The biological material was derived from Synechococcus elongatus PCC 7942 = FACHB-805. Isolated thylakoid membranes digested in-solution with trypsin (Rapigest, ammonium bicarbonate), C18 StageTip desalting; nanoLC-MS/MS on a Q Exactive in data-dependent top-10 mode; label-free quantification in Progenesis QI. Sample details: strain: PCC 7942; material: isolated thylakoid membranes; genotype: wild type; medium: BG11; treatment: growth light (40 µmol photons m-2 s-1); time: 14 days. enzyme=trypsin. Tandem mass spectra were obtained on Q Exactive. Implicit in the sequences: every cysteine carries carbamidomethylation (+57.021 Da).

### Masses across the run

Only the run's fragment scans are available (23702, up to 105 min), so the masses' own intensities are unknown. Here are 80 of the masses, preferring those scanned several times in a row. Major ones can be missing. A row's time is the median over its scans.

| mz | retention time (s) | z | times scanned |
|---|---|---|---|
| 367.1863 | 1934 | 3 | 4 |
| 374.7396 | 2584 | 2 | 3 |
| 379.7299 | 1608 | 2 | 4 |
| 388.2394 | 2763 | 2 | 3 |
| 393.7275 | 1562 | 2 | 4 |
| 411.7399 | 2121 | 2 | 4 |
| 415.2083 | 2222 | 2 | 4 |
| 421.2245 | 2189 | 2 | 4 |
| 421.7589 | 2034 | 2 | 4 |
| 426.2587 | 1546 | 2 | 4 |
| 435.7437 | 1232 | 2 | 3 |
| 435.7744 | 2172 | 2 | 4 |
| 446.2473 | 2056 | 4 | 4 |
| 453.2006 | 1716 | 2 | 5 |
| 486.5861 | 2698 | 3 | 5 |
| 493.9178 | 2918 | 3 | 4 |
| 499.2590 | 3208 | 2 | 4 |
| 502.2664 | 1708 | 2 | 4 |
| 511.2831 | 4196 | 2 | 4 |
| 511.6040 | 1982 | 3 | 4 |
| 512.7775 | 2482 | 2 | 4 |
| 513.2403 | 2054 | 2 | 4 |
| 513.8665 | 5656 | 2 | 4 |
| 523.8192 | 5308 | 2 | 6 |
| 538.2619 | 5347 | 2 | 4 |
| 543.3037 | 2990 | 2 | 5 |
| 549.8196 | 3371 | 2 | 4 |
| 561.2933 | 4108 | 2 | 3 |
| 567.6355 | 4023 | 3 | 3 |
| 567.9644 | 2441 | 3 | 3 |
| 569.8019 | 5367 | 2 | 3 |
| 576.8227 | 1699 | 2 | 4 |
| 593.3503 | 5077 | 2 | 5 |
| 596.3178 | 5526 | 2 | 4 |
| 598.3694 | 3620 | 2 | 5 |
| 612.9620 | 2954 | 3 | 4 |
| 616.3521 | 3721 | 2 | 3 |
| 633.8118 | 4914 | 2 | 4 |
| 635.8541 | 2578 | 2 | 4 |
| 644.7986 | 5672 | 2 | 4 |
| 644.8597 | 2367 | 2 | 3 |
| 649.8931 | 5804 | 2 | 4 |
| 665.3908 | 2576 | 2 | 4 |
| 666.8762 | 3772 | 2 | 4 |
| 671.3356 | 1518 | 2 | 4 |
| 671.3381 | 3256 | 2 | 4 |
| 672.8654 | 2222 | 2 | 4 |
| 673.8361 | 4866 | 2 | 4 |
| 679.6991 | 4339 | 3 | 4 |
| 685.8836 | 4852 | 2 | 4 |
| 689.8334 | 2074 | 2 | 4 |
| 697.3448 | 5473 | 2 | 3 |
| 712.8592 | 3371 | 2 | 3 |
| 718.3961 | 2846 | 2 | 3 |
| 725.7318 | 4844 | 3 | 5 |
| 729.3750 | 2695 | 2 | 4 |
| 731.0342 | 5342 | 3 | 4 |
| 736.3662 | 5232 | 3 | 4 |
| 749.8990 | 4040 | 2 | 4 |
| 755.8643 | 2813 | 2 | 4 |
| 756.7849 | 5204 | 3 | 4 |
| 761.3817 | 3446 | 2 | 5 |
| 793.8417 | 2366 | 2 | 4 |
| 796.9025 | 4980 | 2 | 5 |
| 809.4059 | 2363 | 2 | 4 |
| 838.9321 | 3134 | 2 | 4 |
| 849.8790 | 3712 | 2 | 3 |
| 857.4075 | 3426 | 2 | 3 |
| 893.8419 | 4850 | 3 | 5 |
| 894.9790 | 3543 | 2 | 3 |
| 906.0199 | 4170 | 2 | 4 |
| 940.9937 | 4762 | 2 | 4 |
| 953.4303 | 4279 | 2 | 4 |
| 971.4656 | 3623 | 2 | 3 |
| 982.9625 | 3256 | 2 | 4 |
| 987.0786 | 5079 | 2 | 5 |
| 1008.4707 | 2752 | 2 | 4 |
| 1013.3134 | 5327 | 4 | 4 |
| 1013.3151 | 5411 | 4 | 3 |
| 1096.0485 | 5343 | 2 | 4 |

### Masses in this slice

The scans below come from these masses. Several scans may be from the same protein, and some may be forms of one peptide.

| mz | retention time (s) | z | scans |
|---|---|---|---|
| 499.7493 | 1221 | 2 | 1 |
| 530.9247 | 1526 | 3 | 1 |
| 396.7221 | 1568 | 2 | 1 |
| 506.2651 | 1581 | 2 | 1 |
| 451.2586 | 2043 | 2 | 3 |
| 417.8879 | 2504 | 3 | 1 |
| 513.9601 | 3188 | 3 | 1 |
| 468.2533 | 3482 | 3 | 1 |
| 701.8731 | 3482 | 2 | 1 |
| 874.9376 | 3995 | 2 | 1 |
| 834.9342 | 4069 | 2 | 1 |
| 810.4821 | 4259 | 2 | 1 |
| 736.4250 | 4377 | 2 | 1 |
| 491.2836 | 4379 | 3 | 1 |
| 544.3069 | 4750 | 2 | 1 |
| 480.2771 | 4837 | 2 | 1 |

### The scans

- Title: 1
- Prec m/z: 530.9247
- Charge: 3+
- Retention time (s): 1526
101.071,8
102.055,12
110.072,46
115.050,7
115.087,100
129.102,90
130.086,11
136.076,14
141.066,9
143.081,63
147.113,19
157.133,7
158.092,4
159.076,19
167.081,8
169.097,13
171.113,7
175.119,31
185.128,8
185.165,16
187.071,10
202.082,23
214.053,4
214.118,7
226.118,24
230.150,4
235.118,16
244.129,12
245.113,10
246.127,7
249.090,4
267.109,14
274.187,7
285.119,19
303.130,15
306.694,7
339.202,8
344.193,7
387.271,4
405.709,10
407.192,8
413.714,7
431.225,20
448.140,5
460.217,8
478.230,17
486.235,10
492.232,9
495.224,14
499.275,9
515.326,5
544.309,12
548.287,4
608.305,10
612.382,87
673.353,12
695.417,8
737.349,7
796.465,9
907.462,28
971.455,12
Rank 1: AAADKYPHEISGGM[Oxidation]K
Probability correct: 99%
Matched peaks: 102.055 [imm. E], 110.072 [imm. H], 115.087 [a(2)], 129.102 [y(1)-H2O], 130.086 [y(1)-NH3], 136.076 [imm. Y], 143.081 [b(2)], 147.113 [y(1)], 202.082 [int SGG], 214.118 [b(3)], 230.150 [y(2)-CH4SO], 344.193 [y(4)-CH4SO], 407.192 [int DKY], 431.225 [y(5)-CH4SO], 478.230 [int ADKY], 486.235 [y(9)++], 492.232 [b(9)++], 495.224 [y(5)], 544.309 [y(6)-CH4SO], 608.305 [y(6)], 673.353 [y(7)-CH4SO], 737.349 [y(7)], 907.462 [y(9)-CH4SO], 971.455 [y(9)]

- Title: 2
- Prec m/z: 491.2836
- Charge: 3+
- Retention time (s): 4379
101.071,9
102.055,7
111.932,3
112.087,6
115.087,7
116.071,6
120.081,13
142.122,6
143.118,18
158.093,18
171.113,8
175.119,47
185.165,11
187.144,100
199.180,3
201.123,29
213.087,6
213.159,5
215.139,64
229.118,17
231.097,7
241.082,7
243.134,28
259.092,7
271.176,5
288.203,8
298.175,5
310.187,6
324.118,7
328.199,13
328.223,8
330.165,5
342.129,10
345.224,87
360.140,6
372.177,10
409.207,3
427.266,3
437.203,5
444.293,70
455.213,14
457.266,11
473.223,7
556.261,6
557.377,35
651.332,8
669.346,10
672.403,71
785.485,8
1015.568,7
Rank 1: TIIEETIDLVGLR
Probability correct: 99%
Matched peaks: 102.055 [imm. E], 112.087 [imm. R-NH3], 143.118 [int GL-CO], 158.093 [y(1)-NH3], 171.113 [int GL], 175.119 [y(1)], 185.165 [int LV-CO], 187.144 [a(2)], 201.123 [int ID-CO], 213.087 [int ET-H2O], 213.159 [int LV], 215.139 [b(2)], 229.118 [int ID], 231.097 [int ET], 241.082 [int EE-H2O], 243.134 [int IE], 259.092 [int EE], 271.176 [y(2)-NH3], 288.203 [y(2)], 328.199 [y(3)-NH3], 328.223 [b(3)], 330.165 [int TID], 342.129 [int EET-H2O], 345.224 [y(3)], 360.140 [int EET], 372.177 [int IEE], 427.266 [y(4)-NH3], 444.293 [y(4)], 457.266 [b(4)], 473.223 [int IEET], 557.377 [y(5)], 669.346 [b(6)-H2O], 672.403 [y(6)], 785.485 [y(7)], 1015.568 [y(9)]

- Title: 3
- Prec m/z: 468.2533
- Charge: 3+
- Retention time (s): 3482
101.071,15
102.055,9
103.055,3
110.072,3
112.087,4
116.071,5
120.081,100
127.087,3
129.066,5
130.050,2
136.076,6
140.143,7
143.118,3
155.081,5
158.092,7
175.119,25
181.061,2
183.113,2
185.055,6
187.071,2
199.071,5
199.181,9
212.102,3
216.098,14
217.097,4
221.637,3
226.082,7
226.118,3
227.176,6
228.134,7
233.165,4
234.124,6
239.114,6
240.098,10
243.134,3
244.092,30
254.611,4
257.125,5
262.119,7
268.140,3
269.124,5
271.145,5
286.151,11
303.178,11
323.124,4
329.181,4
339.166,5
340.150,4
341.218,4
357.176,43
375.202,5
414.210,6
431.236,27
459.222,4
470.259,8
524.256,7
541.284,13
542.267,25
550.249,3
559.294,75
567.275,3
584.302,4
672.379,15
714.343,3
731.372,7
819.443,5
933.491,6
Rank 1: NELINFLQQQR
Probability correct: 99%
Matched peaks: 101.071 [imm. Q], 102.055 [imm. E], 112.087 [imm. R-NH3], 120.081 [imm. F], 158.092 [y(1)-NH3], 175.119 [y(1)], 199.181 [int LI-CO], 216.098 [a(2)], 226.082 [b(2)-H2O], 227.176 [int LI], 228.134 [int IN], 234.124 [int NF-CO], 243.134 [int EL], 244.092 [b(2)], 257.125 [int QQ], 262.119 [int NF], 286.151 [y(2)-NH3], 303.178 [y(2)], 329.181 [a(3)], 339.166 [b(3)-H2O], 340.150 [b(3)-NH3], 341.218 [int LIN], 357.176 [b(3)], 375.202 [int INF], 414.210 [y(3)-NH3], 431.236 [y(3)], 470.259 [b(4)], 541.284 [y(4)-H2O], 542.267 [y(4)-NH3], 559.294 [y(4)], 567.275 [b(5)-NH3], 584.302 [b(5)], 672.379 [y(5)], 714.343 [b(6)-NH3], 731.372 [b(6)], 819.443 [y(6)], 933.491 [y(7)]

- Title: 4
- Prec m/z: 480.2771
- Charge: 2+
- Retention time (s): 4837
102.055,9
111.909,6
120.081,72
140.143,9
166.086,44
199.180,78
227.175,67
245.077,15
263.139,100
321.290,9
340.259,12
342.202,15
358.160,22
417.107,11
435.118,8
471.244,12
Rank 1: LLLLDEPF
Probability correct: 98%
Matched peaks: 102.055 [imm. E], 120.081 [imm. F], 166.086 [y(1)], 199.180 [a(2)], 227.175 [b(2)], 245.077 [int DE], 263.139 [y(2)], 340.259 [b(3)], 342.202 [int LLD], 358.160 [int LDE], 471.244 [int LLDE]

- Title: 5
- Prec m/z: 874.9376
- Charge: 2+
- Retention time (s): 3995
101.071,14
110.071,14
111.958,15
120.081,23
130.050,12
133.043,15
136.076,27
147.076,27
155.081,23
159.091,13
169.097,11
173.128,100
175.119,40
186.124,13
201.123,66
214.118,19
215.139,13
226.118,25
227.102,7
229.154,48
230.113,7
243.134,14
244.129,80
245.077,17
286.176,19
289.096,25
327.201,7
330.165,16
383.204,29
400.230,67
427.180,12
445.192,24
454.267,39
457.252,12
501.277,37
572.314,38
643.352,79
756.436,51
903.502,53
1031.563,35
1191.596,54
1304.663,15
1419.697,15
Rank 1: SLEDLCQFLAATPQR
Probability correct: 99%
Matched peaks: 101.071 [imm. Q], 120.081 [imm. F], 133.043 [imm. C(cam)], 173.128 [a(2)], 175.119 [y(1)], 201.123 [b(2)], 215.139 [int LE-CO], 226.118 [int PQ], 243.134 [int LE], 244.129 [int AAT], 245.077 [int ED], 289.096 [int CQ], 330.165 [b(3)], 383.204 [y(3)-NH3], 400.230 [y(3)], 427.180 [b(4)-H2O], 445.192 [b(4)], 501.277 [y(4)], 572.314 [y(5)], 643.352 [y(6)], 756.436 [y(7)], 903.502 [y(8)], 1031.563 [y(9)], 1191.596 [y(10)], 1419.697 [y(12)]

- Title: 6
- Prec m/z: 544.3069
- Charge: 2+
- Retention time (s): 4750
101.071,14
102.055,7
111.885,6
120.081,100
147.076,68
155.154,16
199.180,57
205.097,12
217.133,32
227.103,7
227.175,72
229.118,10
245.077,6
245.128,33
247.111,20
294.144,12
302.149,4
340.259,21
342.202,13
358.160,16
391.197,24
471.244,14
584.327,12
Relative to scan 4, this peptide measures about 128.06 Da heavier. The peaks in common include that scan's b(2) and b(3). Moved by the same mass: scan 4's y(1) to 294.144 (y(3) here), y(2) to 391.197 (y(4) here).
Rank 1: LLLLDEPFGA
Probability correct: 99%
Matched peaks: 102.055 [imm. E], 120.081 [imm. F], 147.076 [y(2)], 199.180 [a(2)], 205.097 [int FG], 217.133 [int PF-CO], 227.103 [int EP], 227.175 [b(2)], 229.118 [int LD], 245.077 [int DE], 245.128 [int PF], 294.144 [y(3)], 302.149 [int PFG], 340.259 [b(3)], 342.202 [int LLD], 358.160 [int LDE], 391.197 [y(4)], 471.244 [int LLDE]

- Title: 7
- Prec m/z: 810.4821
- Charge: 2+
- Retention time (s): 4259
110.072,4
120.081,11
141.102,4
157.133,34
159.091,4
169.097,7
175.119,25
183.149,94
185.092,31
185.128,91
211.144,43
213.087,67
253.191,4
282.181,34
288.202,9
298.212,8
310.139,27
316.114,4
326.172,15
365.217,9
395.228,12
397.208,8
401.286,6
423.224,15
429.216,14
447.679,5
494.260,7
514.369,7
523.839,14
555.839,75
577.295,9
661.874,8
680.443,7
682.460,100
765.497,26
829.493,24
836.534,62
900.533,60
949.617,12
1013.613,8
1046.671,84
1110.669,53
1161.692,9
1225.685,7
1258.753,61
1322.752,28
Rank 1: LAIPDPIAM[Oxidation]PALLLR
Probability correct: 99%
Matched peaks: 141.102 [int PA-CO], 157.133 [a(2)], 169.097 [int PA], 175.119 [y(1)], 183.149 [int IP-CO], 185.092 [int PD-CO], 185.128 [b(2)], 211.144 [int IP], 213.087 [int PD], 282.181 [int AIP], 288.202 [y(2)], 298.212 [b(3)], 310.139 [int PDP], 326.172 [int IPD], 397.208 [int AIPD], 401.286 [y(3)], 423.224 [int IPDP], 429.216 [int PIAM[Oxidation]], 494.260 [int PDPIA], 514.369 [y(4)], 523.839 [y(10)-CH4SO++], 555.839 [y(10)++], 661.874 [y(12)++], 682.460 [y(6)], 765.497 [y(7)-CH4SO], 829.493 [y(7)], 836.534 [y(8)-CH4SO], 900.533 [y(8)], 949.617 [y(9)-CH4SO], 1013.613 [y(9)], 1046.671 [y(10)-CH4SO], 1110.669 [y(10)], 1161.692 [y(11)-CH4SO], 1225.685 [y(11)], 1258.753 [y(12)-CH4SO], 1322.752 [y(12)]

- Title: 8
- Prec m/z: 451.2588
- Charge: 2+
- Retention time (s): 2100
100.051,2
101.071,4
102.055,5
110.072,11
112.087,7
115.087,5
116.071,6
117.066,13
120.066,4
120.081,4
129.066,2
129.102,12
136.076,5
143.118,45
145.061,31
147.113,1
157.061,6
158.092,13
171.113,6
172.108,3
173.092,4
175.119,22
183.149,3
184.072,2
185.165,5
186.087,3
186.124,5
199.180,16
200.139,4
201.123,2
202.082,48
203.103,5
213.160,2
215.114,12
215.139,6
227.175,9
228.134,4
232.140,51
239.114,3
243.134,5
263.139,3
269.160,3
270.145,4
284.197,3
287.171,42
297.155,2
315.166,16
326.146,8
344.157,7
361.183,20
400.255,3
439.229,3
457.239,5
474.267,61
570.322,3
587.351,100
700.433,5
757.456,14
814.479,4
Rank 1: SGGIILEGR
Probability correct: 99%
Matched peaks: 102.055 [imm. E], 112.087 [imm. R-NH3], 117.066 [a(2)], 143.118 [int GI-CO], 145.061 [b(2)], 158.092 [y(1)-NH3], 171.113 [int GI], 175.119 [y(1)], 184.072 [b(3)-H2O], 199.180 [int II-CO], 202.082 [b(3)], 215.114 [y(2)-NH3], 215.139 [int LE-CO], 227.175 [int II], 228.134 [int GGI], 232.140 [y(2)], 243.134 [int LE], 284.197 [int GII], 287.171 [a(4)], 297.155 [b(4)-H2O], 315.166 [b(4)], 344.157 [y(3)-NH3], 361.183 [y(3)], 457.239 [y(4)-NH3], 474.267 [y(4)], 570.322 [y(5)-NH3], 587.351 [y(5)], 700.433 [y(6)], 757.456 [y(7)], 814.479 [y(8)]

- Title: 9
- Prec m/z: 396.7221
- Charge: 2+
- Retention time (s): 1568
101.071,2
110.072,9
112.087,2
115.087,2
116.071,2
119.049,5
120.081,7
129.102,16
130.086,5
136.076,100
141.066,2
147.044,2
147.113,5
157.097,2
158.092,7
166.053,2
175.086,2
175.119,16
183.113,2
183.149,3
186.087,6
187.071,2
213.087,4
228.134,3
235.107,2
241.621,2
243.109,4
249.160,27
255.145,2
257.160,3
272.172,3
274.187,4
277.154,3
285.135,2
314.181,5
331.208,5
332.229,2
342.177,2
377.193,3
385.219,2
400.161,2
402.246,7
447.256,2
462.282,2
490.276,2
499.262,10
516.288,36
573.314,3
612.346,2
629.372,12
Rank 1: YLNAGVR
Probability correct: 99%
Matched peaks: 112.087 [imm. R-NH3], 129.102 [int GV-CO], 136.076 [imm. Y], 157.097 [int GV], 158.092 [y(1)-NH3], 175.119 [y(1)], 186.087 [int NA], 228.134 [int LN], 243.109 [int NAG], 249.160 [a(2)], 257.160 [y(2)-NH3], 274.187 [y(2)], 277.154 [b(2)], 314.181 [y(3)-NH3], 331.208 [y(3)], 342.177 [int NAGV], 385.219 [y(4)-NH3], 402.246 [y(4)], 499.262 [y(5)-NH3], 516.288 [y(5)], 612.346 [y(6)-NH3], 629.372 [y(6)]

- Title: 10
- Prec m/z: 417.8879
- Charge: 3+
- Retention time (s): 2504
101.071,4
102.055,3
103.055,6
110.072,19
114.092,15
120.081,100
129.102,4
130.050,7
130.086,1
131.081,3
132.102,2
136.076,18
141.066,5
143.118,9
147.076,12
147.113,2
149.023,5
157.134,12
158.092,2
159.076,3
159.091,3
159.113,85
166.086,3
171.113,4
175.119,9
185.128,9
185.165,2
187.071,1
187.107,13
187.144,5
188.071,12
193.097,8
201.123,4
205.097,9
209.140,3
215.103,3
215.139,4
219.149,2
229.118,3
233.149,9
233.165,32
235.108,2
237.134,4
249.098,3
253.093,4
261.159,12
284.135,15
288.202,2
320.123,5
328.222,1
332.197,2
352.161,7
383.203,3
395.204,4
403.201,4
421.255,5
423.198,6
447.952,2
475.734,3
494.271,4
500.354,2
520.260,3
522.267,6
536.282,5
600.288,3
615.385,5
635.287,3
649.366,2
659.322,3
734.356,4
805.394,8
Rank 1: SVFLAVDHVHQ
Probability correct: 99%
Matched peaks: 101.071 [imm. Q], 110.072 [imm. H], 120.081 [imm. F], 130.050 [y(1)-NH3], 143.118 [int AV-CO], 147.076 [y(1)], 157.134 [int LA-CO], 159.113 [a(2)], 171.113 [int AV], 185.128 [int LA], 187.107 [b(2)], 209.140 [int HV-CO], 215.103 [int VD], 233.165 [int FL-CO], 237.134 [int HV], 253.093 [int DH], 261.159 [int FL], 284.135 [y(2)], 332.197 [int FLA], 352.161 [int VDH], 383.203 [y(3)], 403.201 [y(7)++], 423.198 [int AVDH], 520.260 [y(4)], 635.287 [y(5)], 734.356 [y(6)], 805.394 [y(7)]

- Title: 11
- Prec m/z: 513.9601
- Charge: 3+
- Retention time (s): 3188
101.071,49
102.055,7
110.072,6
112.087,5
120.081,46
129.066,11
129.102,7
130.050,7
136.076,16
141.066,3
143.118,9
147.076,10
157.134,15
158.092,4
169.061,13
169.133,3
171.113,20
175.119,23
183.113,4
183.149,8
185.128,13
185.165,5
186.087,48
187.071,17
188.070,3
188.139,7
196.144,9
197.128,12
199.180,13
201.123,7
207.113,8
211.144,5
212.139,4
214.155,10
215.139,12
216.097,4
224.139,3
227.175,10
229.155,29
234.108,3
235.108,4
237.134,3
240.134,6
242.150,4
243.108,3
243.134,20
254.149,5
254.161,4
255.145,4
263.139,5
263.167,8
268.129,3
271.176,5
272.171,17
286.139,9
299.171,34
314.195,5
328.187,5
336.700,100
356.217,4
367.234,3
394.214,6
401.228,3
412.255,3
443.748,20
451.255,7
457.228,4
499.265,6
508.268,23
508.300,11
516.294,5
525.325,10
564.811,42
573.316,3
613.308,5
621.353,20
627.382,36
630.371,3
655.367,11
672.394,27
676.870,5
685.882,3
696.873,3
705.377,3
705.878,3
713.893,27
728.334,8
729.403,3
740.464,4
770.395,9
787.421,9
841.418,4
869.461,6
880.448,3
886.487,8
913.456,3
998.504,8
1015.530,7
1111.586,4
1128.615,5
Rank 1: IGQILEVDFPRPR
Probability correct: 99%
Matched peaks: 101.071 [imm. Q], 102.055 [imm. E], 112.087 [imm. R-NH3], 120.081 [imm. F], 143.118 [a(2)], 158.092 [y(1)-NH3], 171.113 [b(2)], 175.119 [y(1)], 186.087 [int GQ], 199.180 [int IL-CO], 214.155 [int QI-CO], 215.139 [int LE-CO], 227.175 [int IL], 242.150 [int QI], 243.134 [int LE], 254.161 [y(2)-H2O], 255.145 [y(2)-NH3], 263.167 [y(4)++], 271.176 [a(3)], 272.171 [y(2)], 299.171 [b(3)], 328.187 [y(5)-NH3++], 336.700 [y(5)++], 356.217 [int ILE], 394.214 [y(6)++], 401.228 [int FPR], 412.255 [b(4)], 443.748 [y(7)++], 457.228 [int LEVD], 499.265 [y(8)-H2O++], 508.268 [y(8)++], 508.300 [y(4)-NH3], 525.325 [y(4)], 564.811 [y(9)++], 621.353 [y(10)++], 655.367 [y(5)-NH3], 672.394 [y(5)], 676.870 [y(11)-NH3++], 705.377 [y(12)-NH3++], 705.878 [y(12)-NH3++ M+1], 713.893 [y(12)++], 770.395 [y(6)-NH3], 787.421 [y(6)], 869.461 [y(7)-NH3], 886.487 [y(7)], 1111.586 [y(9)-NH3], 1128.615 [y(9)]

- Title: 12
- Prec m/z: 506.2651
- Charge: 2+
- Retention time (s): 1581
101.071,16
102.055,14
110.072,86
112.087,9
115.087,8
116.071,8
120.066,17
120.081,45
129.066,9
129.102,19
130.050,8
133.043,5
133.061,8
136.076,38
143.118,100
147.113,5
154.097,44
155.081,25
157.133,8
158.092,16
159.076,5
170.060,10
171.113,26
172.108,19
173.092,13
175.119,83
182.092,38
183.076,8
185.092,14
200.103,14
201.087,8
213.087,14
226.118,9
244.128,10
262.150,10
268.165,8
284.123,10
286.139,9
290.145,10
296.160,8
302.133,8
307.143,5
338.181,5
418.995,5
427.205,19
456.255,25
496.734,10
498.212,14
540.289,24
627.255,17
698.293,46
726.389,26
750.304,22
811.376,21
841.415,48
Rank 1: AVDSVLHDR
Probability correct: 99%
Matched peaks: 110.072 [imm. H], 112.087 [imm. R-NH3], 143.118 [a(2)], 158.092 [y(1)-NH3], 171.113 [b(2)], 175.119 [y(1)], 284.123 [int VDS-H2O], 286.139 [b(3)], 290.145 [y(2)], 302.133 [int VDS], 427.205 [y(3)], 540.289 [y(4)], 726.389 [y(6)], 841.415 [y(7)]

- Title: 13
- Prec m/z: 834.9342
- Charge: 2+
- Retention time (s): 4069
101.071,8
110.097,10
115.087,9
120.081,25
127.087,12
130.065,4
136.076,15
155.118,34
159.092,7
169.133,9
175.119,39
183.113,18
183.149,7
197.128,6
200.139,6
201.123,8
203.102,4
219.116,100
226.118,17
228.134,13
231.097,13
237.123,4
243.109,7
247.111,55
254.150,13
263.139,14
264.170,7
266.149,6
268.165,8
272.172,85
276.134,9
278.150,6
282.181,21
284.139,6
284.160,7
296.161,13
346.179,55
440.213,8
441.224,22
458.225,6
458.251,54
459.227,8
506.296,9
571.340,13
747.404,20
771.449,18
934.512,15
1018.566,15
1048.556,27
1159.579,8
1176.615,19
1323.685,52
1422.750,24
Rank 1: M[Oxidation]VVFQNYSLLPWR
Probability correct: 99%
Matched peaks: 101.071 [imm. Q], 120.081 [imm. F], 136.076 [imm. Y], 159.092 [imm. W], 175.119 [y(1)], 183.113 [b(2)-CH4SO], 201.123 [int SL], 219.116 [a(2)], 243.109 [int QN], 247.111 [b(2)], 276.134 [int FQ], 282.181 [b(3)-CH4SO], 284.139 [int PW], 346.179 [b(3)], 441.224 [y(3)-NH3], 458.251 [y(3)], 571.340 [y(4)], 771.449 [y(6)], 934.512 [y(7)], 1048.556 [y(8)], 1159.579 [y(9)-NH3], 1176.615 [y(9)], 1323.685 [y(10)], 1422.750 [y(11)]

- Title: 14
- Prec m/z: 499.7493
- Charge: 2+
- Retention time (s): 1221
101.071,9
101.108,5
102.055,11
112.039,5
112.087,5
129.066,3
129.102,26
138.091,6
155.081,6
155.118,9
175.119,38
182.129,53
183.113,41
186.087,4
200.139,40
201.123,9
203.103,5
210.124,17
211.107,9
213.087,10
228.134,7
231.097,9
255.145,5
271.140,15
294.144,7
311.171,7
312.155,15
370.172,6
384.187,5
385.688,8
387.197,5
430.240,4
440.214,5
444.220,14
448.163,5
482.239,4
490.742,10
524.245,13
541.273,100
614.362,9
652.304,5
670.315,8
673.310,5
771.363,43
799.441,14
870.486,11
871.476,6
Rank 1: QVTEPGPDR
Probability correct: 99%
Matched peaks: 101.071 [a(1)], 102.055 [imm. E], 112.087 [imm. R-NH3], 155.081 [int PG], 175.119 [y(1)], 183.113 [int VT-H2O], 200.139 [a(2)], 201.123 [int VT], 203.103 [int TE-CO], 210.124 [b(2)-H2O], 211.107 [b(2)-NH3], 213.087 [int PD], 228.134 [b(2)], 231.097 [int TE], 271.140 [y(5)++], 311.171 [b(3)-H2O], 312.155 [b(3)-NH3], 370.172 [y(3)-NH3], 387.197 [y(3)], 440.214 [b(4)-H2O], 444.220 [y(4)], 490.742 [precursor-H2O++], 524.245 [y(5)-NH3], 541.273 [y(5)], 652.304 [y(6)-H2O], 670.315 [y(6)], 771.363 [y(7)]

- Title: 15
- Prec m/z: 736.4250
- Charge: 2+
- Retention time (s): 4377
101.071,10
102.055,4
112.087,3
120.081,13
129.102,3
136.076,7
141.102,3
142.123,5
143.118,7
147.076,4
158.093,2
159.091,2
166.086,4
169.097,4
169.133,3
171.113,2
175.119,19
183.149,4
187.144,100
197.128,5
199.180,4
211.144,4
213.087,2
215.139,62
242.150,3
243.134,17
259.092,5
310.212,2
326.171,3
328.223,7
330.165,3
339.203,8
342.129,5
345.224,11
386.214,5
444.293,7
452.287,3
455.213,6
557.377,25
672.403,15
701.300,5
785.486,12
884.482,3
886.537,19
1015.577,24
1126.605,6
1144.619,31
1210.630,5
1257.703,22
The same neutral mass as scan 2, at another charge and at about the same time. The peaks in common include scan 2's b(3), y(1), y(3), y(4), y(5), y(6), y(7) and y(9).
Rank 1: TIIEETIDLVGLR
Probability correct: 99%
Matched peaks: 102.055 [imm. E], 112.087 [imm. R-NH3], 143.118 [int GL-CO], 158.093 [y(1)-NH3], 171.113 [int GL], 175.119 [y(1)], 187.144 [a(2)], 197.128 [b(2)-H2O], 215.139 [b(2)], 243.134 [int IE], 259.092 [int EE], 310.212 [b(3)-H2O], 328.223 [b(3)], 330.165 [int TID], 345.224 [y(3)], 444.293 [y(4)], 557.377 [y(5)], 672.403 [y(6)], 785.486 [y(7)], 886.537 [y(8)], 1015.577 [y(9)], 1126.605 [y(10)-H2O], 1144.619 [y(10)], 1257.703 [y(11)]

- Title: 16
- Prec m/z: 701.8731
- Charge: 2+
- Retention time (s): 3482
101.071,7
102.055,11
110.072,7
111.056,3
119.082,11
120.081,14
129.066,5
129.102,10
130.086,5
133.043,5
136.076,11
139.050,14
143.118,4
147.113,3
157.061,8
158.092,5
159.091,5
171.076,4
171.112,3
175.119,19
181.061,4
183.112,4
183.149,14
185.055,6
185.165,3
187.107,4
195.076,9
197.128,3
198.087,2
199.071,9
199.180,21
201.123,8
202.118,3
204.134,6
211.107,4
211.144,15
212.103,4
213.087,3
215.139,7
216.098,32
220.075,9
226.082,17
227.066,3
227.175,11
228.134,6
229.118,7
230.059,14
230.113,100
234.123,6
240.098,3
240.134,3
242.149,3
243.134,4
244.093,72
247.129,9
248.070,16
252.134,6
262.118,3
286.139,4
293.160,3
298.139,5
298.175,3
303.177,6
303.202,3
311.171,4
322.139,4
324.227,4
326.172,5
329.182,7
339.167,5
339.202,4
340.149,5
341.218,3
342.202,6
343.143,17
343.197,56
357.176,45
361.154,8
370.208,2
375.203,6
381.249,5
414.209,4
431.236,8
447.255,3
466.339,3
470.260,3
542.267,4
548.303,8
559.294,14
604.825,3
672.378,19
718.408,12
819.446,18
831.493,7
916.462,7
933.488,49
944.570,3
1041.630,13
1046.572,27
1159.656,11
The same neutral mass as scan 3, in a different charge state and at about the same time. Recurring here: scan 3's b(4), y(1), y(2), y(3), y(4), y(5), y(6) and y(7).
Rank 1: NELINFLQQQR
Probability correct: 99%
Matched peaks: 101.071 [imm. Q], 102.055 [imm. E], 120.081 [imm. F], 158.092 [y(1)-NH3], 175.119 [y(1)], 216.098 [a(2)], 226.082 [b(2)-H2O], 227.066 [b(2)-NH3], 244.093 [b(2)], 303.177 [y(2)], 329.182 [a(3)], 339.167 [b(3)-H2O], 340.149 [b(3)-NH3], 341.218 [int LIN], 357.176 [b(3)], 370.208 [int LQQ], 375.203 [int INF], 414.209 [y(3)-NH3], 431.236 [y(3)], 470.260 [b(4)], 542.267 [y(4)-NH3], 559.294 [y(4)], 672.378 [y(5)], 819.446 [y(6)], 916.462 [y(7)-NH3], 933.488 [y(7)], 1046.572 [y(8)], 1159.656 [y(9)]

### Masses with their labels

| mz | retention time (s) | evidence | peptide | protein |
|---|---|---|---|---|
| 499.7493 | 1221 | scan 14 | QVTEPGPDR | nrtC |
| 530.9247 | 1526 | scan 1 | AAADKYPHEISGGM[Oxidation]K | nrtC |
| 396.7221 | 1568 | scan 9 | YLNAGVR | nrtC |
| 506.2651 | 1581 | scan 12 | AVDSVLHDR | nrtC |
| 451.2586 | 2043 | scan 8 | SGGIILEGR | nrtC |
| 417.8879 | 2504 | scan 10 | SVFLAVDHVHQ | nrtC |
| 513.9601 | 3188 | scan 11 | IGQILEVDFPRPR | nrtC |
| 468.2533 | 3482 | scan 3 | NELINFLQQQR | nrtC |
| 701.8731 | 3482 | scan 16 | NELINFLQQQR | nrtC |
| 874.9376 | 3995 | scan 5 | SLEDLCQFLAATPQR | nrtC |
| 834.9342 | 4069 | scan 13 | M[Oxidation]VVFQNYSLLPWR | nrtC |
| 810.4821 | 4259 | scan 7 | LAIPDPIAM[Oxidation]PALLLR | nrtC |
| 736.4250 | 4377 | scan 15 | TIIEETIDLVGLR | nrtC |
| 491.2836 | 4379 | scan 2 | TIIEETIDLVGLR | nrtC |
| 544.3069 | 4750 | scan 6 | LLLLDEPFGA | nrtC (or a close relative) |
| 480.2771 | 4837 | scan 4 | LLLLDEPF | nrtC (or a close relative) |

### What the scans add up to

- Scans 1, 2, 3, 4, 5, 6, 7, 8, 9, 10, 11, 12, 13, 14, 15 and 16: 14 peptides of Nitrate import ATP-binding protein NrtC (nrtC, P38045). These scans cover residues 2-12, 63-93, 102-110, 117-144, 159-168, 220-232, 248-258, 374-395 and 398-412 of its 659 residues. 2 of the peptides could also come from a close relative.